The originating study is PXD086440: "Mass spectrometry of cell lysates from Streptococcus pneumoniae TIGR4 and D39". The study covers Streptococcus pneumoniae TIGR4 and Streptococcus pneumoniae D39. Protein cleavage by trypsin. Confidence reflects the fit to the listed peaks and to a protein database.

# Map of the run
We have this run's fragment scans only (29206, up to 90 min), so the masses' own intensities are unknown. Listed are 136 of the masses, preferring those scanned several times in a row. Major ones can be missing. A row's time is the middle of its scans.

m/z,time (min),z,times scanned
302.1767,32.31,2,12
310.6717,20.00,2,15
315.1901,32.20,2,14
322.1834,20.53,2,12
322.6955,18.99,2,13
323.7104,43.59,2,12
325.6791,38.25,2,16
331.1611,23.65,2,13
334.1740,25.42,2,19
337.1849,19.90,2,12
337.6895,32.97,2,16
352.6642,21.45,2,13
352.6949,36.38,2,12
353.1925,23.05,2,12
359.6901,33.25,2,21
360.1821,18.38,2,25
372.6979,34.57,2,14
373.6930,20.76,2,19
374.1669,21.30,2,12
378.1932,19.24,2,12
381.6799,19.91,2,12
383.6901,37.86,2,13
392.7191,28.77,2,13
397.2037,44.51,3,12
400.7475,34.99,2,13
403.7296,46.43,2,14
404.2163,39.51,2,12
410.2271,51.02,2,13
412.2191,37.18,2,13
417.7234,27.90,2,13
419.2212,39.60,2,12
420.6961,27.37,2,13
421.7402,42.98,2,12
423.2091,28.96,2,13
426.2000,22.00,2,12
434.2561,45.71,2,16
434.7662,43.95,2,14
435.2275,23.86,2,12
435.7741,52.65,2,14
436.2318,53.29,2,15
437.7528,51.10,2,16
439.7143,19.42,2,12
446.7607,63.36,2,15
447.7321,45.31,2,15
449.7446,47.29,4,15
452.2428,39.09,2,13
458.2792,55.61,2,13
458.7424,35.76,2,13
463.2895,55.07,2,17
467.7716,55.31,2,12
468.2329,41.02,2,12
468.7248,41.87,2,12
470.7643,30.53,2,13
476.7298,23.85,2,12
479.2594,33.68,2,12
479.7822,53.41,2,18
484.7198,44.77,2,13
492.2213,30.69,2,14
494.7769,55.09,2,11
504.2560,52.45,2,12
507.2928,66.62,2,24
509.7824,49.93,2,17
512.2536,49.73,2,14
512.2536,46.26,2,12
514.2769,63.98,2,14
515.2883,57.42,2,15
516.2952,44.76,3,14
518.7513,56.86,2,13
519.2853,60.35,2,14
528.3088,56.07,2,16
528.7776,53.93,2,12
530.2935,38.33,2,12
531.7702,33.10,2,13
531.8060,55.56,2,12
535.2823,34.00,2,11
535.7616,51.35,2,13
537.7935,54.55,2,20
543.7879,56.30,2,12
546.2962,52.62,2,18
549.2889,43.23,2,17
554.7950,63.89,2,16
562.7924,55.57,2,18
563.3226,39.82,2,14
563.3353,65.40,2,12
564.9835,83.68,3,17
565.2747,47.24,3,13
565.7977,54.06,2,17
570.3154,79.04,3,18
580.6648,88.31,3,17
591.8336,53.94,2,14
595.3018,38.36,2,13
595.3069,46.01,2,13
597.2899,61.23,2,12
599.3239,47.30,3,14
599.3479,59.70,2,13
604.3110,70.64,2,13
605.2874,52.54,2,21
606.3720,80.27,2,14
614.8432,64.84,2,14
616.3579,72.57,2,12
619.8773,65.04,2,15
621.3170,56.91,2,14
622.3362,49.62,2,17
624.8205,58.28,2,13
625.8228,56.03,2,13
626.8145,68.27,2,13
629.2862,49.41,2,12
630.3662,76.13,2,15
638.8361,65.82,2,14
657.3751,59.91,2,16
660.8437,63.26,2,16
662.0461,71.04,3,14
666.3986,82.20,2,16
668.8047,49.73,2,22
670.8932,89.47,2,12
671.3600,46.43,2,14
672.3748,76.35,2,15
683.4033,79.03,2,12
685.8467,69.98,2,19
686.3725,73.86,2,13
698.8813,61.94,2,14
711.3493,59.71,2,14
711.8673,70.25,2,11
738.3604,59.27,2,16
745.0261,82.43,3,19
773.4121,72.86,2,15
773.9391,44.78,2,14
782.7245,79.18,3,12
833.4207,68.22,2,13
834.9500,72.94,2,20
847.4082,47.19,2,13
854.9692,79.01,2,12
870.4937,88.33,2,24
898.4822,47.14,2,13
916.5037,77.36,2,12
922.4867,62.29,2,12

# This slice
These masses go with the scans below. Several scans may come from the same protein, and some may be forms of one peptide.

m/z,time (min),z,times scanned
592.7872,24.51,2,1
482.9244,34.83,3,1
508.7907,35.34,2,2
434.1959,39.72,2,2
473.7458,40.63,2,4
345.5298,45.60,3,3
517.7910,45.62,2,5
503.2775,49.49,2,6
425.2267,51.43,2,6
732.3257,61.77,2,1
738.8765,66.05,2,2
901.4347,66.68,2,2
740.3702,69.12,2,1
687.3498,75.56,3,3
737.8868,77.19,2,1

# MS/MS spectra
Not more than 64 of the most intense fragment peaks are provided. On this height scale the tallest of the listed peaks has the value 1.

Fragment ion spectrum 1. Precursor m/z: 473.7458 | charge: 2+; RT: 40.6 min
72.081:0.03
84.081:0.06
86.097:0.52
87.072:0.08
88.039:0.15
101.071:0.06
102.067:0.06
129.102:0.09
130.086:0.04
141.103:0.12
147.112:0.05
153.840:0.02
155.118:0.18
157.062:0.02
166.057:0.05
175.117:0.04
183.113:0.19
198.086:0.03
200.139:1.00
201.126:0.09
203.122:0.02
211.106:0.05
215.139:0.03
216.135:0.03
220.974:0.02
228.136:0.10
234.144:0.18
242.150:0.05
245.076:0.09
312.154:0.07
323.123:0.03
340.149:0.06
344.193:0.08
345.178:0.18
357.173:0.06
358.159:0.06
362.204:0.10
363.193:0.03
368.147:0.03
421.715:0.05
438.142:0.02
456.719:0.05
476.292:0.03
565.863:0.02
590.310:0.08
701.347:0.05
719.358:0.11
Leading candidate: NIEDIQSK
Est. probability: 99%
From: Nucleoid-associated bacterial family protein (SPD_0911, A0A0H2ZMU3)
Peak identities:
84.081 K-NH3 immonium
86.097 L/I immonium
88.039 D immonium
101.071 Q immonium
129.102 y1-H2O
130.086 y1-NH3
147.112 y1
200.139 a2
211.106 b2-NH3
216.135 y2-H2O
228.136 b2
234.144 y2
242.150 internal-IQ
245.076 internal-ED
340.149 b3-NH3
344.193 y3-H2O
345.178 y3-NH3
357.173 b3
358.159 internal-IED
362.204 y3
590.310 y5
701.347 y6-H2O
719.358 y6

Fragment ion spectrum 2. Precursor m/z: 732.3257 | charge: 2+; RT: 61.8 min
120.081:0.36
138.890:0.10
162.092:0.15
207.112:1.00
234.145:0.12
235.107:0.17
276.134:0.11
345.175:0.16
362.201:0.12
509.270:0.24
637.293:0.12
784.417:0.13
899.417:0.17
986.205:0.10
Leading candidate: SFNTDDFQFQSK
Est. probability: 90%
From: Nucleoid-associated bacterial family protein (SPD_0911, A0A0H2ZMU3)
Peak identities:
120.081 F immonium
207.112 a2
234.145 y2
235.107 b2
276.134 internal-FQ
345.175 y3-NH3
362.201 y3
509.270 y4
899.417 y7

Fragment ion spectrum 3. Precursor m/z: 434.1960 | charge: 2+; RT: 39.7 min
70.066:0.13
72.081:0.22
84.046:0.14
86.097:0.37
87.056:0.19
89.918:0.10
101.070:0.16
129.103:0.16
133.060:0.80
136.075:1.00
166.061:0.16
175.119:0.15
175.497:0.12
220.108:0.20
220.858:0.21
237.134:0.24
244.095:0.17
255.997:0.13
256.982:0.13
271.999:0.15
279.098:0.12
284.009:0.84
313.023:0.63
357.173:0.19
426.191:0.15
Leading candidate: QDLSQYN
Est. probability: 60%
From: 30S ribosomal protein S16 (SPD_1566, A0A0H2ZLS3), if the peptide is right
Peak identities:
84.046 Q-NH3 immonium
86.097 L/I immonium
87.056 N immonium
101.070 a1
133.060 y1
136.075 Y immonium
244.095 b2
279.098 y2-NH3
357.173 b3
426.191 b4-H2O

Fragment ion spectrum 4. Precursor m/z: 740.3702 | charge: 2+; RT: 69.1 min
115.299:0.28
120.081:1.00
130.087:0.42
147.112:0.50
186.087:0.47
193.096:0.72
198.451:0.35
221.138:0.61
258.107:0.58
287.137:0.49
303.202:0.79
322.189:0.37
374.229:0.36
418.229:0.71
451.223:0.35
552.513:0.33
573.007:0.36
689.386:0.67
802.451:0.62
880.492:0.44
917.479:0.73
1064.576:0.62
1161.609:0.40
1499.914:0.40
Leading candidate: TGQEFDLSAIDGVK
Est. probability: 99%
From: Pyrimidine-nucleoside phosphorylase (pdp, A0A0H2ZPY7)
Peak identities:
120.081 F immonium
130.087 y1-NH3
147.112 y1
186.087 internal-GQ
258.107 internal-QE
287.137 b3
303.202 y3
418.229 y4
689.386 y7
802.451 y8
917.479 y9
1064.576 y10

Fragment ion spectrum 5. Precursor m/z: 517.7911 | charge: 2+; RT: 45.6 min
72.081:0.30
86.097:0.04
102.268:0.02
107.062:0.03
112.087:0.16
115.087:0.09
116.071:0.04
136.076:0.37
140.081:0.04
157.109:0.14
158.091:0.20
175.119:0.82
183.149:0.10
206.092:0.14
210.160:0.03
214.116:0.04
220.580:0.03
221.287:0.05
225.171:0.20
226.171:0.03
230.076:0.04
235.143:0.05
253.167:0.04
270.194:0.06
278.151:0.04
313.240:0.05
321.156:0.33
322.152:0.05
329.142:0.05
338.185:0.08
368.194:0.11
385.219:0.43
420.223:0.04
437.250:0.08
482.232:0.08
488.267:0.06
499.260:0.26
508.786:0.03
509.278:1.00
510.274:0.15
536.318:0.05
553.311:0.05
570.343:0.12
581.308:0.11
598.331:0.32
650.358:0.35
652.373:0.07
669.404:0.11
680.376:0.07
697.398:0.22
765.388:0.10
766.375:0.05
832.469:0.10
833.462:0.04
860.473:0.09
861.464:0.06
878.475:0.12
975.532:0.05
Leading candidate: RLDNVVYR
Est. probability: 99%
From: Small ribosomal subunit protein uS4 (rpsD, Q04MZ3)
Peak identities:
72.081 V immonium
86.097 L/I immonium
112.087 R-NH3 immonium
136.076 Y immonium
157.109 y1-H2O
158.091 y1-NH3
175.119 y1
230.076 internal-DN
253.167 b2-NH3
270.194 b2
321.156 y2-NH3
329.142 internal-DNV
338.185 y2
368.194 b3-NH3
385.219 b3
420.223 y3-NH3
437.250 y3
482.232 b4-NH3
499.260 b4
508.786 p-H2O²⁺
509.278 p-NH3²⁺
536.318 y4
581.308 b5-NH3
598.331 b5
650.358 y5
669.404 a6
680.376 b6-NH3
697.398 b6
765.388 y6
878.475 y7

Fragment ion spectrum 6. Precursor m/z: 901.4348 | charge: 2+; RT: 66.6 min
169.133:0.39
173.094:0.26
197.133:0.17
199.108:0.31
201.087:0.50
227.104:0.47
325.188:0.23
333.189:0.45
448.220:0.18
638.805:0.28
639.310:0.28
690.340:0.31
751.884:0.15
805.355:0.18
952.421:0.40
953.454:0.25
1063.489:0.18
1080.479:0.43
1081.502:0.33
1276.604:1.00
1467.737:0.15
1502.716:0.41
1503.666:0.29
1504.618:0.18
Leading candidate: EAVPEPVQFDEIDASR
Est. probability: 99%
From: Nucleoid-associated bacterial family protein (SPD_0911, A0A0H2ZMU3)
Peak identities:
173.094 a2
201.087 b2
325.188 internal-PVQ
333.189 y3
448.220 y4
638.805 y11²⁺
639.310 y11²⁺ isotope
690.340 y6
805.355 y7
952.421 y8
1063.489 y9-NH3
1080.479 y9
1276.604 y11
1502.716 y13

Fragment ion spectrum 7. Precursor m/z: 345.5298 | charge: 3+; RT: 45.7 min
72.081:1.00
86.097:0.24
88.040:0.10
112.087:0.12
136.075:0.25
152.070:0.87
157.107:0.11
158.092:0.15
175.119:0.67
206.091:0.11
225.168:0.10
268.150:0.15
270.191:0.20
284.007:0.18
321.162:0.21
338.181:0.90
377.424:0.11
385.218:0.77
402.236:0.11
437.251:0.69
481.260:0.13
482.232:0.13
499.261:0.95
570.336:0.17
Same neutral mass as scan 5, in a different charge state and at about the same time. Recurring here: that scan's b2, b3, b4, y1, y2 and y3.
Leading candidate: RLDNVVYR
Est. probability: 99%
From: Small ribosomal subunit protein uS4 (rpsD, Q04MZ3)
Peak identities:
72.081 V immonium
86.097 L/I immonium
88.040 D immonium
112.087 R-NH3 immonium
136.075 Y immonium
157.107 y1-H2O
158.092 y1-NH3
175.119 y1
270.191 b2
338.181 y2
385.218 b3
437.251 y3
482.232 b4-NH3
499.261 b4

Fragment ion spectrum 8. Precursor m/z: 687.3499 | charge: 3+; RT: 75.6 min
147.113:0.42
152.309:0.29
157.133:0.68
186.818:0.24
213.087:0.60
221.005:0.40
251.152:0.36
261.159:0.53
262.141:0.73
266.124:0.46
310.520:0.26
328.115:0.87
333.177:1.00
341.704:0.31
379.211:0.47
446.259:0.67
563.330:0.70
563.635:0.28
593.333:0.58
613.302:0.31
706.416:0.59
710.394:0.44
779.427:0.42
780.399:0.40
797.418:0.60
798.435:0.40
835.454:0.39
Leading candidate: AIIHQFSPDDTELFLADK
Est. probability: 99%
From: Nucleoid-associated bacterial family protein (SPD_0911, A0A0H2ZMU3)
Peak identities:
147.113 y1
157.133 a2
213.087 internal-PD
251.152 internal-IH
261.159 internal-LF
262.141 y2
266.124 internal-HQ
328.115 internal-PDD
333.177 y3
379.211 internal-IHQ
446.259 y4
563.330 b5
593.333 y5
613.302 b11²⁺
706.416 y6
710.394 b6
779.427 b7-H2O
780.399 b7-NH3
797.418 b7
835.454 y7

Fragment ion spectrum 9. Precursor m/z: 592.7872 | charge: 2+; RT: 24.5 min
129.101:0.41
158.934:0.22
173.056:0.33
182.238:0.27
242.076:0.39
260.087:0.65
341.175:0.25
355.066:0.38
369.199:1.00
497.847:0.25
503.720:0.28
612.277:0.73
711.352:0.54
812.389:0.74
Leading candidate: DGSLTVQDHGR
Est. probability: 99%
From: DNA topoisomerase 4 subunit B (parE, Q59961)
Peak identities:
173.056 b2
242.076 b3-H2O
260.087 b3
369.199 y3
612.277 y5
711.352 y6
812.389 y7

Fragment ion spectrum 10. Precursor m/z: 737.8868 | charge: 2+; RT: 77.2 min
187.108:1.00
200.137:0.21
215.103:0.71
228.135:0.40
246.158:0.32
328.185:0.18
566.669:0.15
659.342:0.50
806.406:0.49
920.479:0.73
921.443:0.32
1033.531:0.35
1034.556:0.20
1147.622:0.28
Leading candidate: DVLNLNFGNLEAR
Est. probability: 75%
Other candidates: DVLNINFGNLEAR (20%)
From: Replicative DNA helicase (dnaB, A0A0H2ZNF7)
Peak identities (top candidate):
187.108 a2
200.137 internal-LN-CO
215.103 b2
228.135 internal-LN
246.158 y2
328.185 b3
659.342 y6
806.406 y7
1033.531 y9

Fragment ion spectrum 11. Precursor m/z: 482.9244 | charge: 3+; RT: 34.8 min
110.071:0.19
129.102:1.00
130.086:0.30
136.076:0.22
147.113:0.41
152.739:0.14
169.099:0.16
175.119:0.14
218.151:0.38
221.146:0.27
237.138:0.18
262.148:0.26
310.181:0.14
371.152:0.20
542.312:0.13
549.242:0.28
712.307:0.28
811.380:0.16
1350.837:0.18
Leading candidate: KKIEHVYSDEAK
Est. probability: 99%
From: Nucleoid-associated bacterial family protein (SPD_0911, A0A0H2ZMU3)
Peak identities:
110.071 H immonium
129.102 b2²⁺
130.086 y1-NH3
136.076 Y immonium
147.113 y1
218.151 y2
310.181 b5-NH3²⁺
549.242 y5
712.307 y6
811.380 y7

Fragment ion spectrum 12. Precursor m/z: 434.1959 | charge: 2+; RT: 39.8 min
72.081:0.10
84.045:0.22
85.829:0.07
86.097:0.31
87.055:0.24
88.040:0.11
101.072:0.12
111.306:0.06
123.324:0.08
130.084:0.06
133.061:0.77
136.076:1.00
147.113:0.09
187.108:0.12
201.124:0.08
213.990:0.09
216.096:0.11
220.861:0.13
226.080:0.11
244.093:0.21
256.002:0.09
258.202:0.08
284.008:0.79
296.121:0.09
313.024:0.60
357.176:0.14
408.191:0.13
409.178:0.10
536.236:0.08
Leading candidate: QDLSQYN
Est. probability: 90%
From: 30S ribosomal protein S16 (SPD_1566, A0A0H2ZLS3)
Peak identities:
84.045 Q-NH3 immonium
86.097 L/I immonium
87.055 N immonium
88.040 D immonium
101.072 a1
133.061 y1
136.076 Y immonium
201.124 internal-LS
216.096 a2
226.080 b2-H2O
244.093 b2
296.121 y2
357.176 b3

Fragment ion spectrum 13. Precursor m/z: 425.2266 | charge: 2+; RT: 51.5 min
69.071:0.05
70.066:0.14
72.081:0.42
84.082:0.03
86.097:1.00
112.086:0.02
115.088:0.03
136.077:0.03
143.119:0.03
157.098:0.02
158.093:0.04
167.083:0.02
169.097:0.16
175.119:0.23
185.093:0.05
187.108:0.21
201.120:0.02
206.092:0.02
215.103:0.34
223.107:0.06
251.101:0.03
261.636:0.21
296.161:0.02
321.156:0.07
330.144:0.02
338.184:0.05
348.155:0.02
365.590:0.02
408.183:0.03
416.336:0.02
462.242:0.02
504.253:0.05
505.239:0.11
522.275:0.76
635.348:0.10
Leading candidate: VDIPSYR
Est. probability: 95%
From: Small ribosomal subunit protein uS4 (rpsD, Q04MZ3)
Peak identities:
70.066 P immonium
72.081 V immonium
86.097 L/I immonium
112.086 R-NH3 immonium
136.077 Y immonium
157.098 internal-PS-CO
158.093 y1-NH3
167.083 internal-PS-H2O
175.119 y1
185.093 internal-PS
187.108 a2
215.103 b2
223.107 internal-SY-CO
251.101 internal-SY
261.636 y4²⁺
321.156 y2-NH3
330.144 internal-PSY-H2O
338.184 y2
348.155 internal-PSY
408.183 y3-NH3
504.253 y4-H2O
505.239 y4-NH3
522.275 y4
635.348 y5

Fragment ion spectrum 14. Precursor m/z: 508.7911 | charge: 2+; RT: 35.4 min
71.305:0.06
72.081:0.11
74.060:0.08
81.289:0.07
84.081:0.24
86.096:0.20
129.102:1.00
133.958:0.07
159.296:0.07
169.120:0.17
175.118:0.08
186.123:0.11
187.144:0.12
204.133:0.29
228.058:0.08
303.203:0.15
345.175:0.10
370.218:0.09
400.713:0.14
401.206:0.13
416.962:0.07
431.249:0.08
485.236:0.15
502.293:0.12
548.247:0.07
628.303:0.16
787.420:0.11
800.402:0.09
Leading candidate: TKDAVAGAVGK
Est. probability: 99%
From: Ribosome maturation factor RimP (rimP, Q97S61)
Peak identities:
72.081 V immonium
74.060 a1
84.081 K-NH3 immonium
129.102 y1-H2O
186.123 y2-H2O
204.133 y2
303.203 y3
345.175 b3
502.293 y6
787.420 y9

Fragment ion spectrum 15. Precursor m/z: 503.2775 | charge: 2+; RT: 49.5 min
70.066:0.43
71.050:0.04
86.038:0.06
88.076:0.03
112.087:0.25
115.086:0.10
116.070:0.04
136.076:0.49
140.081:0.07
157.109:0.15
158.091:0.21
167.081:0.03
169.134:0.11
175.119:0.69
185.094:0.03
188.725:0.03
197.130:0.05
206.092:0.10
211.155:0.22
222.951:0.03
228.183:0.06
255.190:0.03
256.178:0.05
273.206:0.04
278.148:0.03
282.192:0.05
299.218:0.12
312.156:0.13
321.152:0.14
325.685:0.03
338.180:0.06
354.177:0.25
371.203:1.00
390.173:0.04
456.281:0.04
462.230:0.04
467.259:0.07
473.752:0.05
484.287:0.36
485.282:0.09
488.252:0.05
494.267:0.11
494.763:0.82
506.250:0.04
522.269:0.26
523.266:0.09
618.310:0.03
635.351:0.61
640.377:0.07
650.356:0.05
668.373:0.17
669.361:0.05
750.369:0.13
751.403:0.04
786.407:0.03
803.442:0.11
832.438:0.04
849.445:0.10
Relative to scan 13, the neutral mass is about 156.10 Da heavier. Shared peaks include that scan's y1, y2, y4 and y5. Shifted by that mass: scan 13's b2 to 371.203 (b3 here).
Leading candidate: RVDIPSYR
Est. probability: 99%
From: Small ribosomal subunit protein uS4 (rpsD, Q04MZ3)
Peak identities:
70.066 P immonium
112.087 R-NH3 immonium
136.076 Y immonium
157.109 y1-H2O
158.091 y1-NH3
175.119 y1
228.183 a2
256.178 b2
321.152 y2-NH3
325.685 b6-H2O²⁺
338.180 y2
354.177 b3-NH3
371.203 b3
467.259 b4-NH3
484.287 b4
494.267 p-H2O²⁺
494.763 p-NH3²⁺
522.269 y4
635.351 y5
640.377 a6
650.356 b6-H2O
668.373 b6
849.445 y7

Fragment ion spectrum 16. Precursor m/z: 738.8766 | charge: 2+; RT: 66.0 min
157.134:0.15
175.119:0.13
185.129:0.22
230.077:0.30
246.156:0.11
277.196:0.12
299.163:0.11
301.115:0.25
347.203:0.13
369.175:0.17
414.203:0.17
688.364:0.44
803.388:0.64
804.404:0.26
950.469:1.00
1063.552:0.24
Leading candidate: LANDLFDNNLTAR
Est. probability: 99%
From: Nucleoid-associated bacterial family protein (SPD_0911, A0A0H2ZMU3)
Peak identities:
157.134 a2
175.119 y1
185.129 b2
230.077 internal-ND
246.156 y2
301.115 internal-AND
347.203 y3
414.203 b4
688.364 y6
803.388 y7
950.469 y8
1063.552 y9

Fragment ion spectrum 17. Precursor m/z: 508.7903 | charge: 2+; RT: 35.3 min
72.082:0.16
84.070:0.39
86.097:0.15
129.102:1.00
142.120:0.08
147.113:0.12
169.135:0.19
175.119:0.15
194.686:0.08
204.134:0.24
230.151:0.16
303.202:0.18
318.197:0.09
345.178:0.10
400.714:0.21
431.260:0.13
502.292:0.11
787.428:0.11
The same precursor as scan 14 and at about the same time. Recurring here: scan 14's b3, y2, y3, y6 and y9.
Leading candidate: TKDAVAGAVGK
Est. probability: 99%
From: Ribosome maturation factor RimP (rimP, Q97S61)
Peak identities:
72.082 V immonium
129.102 y1-H2O
147.113 y1
204.134 y2
230.151 b2
303.202 y3
345.178 b3
431.260 y5
502.292 y6
787.428 y9

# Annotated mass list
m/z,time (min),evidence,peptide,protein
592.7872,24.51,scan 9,DGSLTVQDHGR,parE
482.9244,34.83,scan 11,KKIEHVYSDEAK,Nucleoid-associated bacterial family protein (A0A0H2ZMU3)
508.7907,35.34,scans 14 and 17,TKDAVAGAVGK,rimP
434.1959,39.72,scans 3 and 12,QDLSQYN,30S ribosomal protein S16 (A0A0H2ZLS3)
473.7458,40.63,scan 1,NIEDIQSK,Nucleoid-associated bacterial family protein (A0A0H2ZMU3)
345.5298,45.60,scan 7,RLDNVVYR,rpsD
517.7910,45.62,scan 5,RLDNVVYR,rpsD
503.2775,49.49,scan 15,RVDIPSYR,rpsD
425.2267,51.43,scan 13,VDIPSYR,rpsD
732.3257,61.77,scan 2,SFNTDDFQFQSK,Nucleoid-associated bacterial family protein (A0A0H2ZMU3)
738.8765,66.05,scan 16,LANDLFDNNLTAR,Nucleoid-associated bacterial family protein (A0A0H2ZMU3)
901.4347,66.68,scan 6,EAVPEPVQFDEIDASR,Nucleoid-associated bacterial family protein (A0A0H2ZMU3)
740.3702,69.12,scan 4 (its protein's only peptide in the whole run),TGQEFDLSAIDGVK,pdp (rests on one peptide)
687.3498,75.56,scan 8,AIIHQFSPDDTELFLADK,Nucleoid-associated bacterial family protein (A0A0H2ZMU3)
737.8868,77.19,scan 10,DVLNLNFGNLEAR (I or L uncertain),dnaB

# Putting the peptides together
- Scans 1, 2, 6, 8, 11 and 16: 6 peptides of Nucleoid-associated bacterial family protein (SPD_0911, A0A0H2ZMU3). These scans cover residues 19-36, 50-61, 214-225, 245-257, 266-281 and 328-335 of its 335 residues.
- Scans 5, 7, 13 and 15: 3 peptides of Small ribosomal subunit protein uS4 (rpsD, Q04MZ3). These scans cover residues 94-101 and 126-133 of its 203 residues.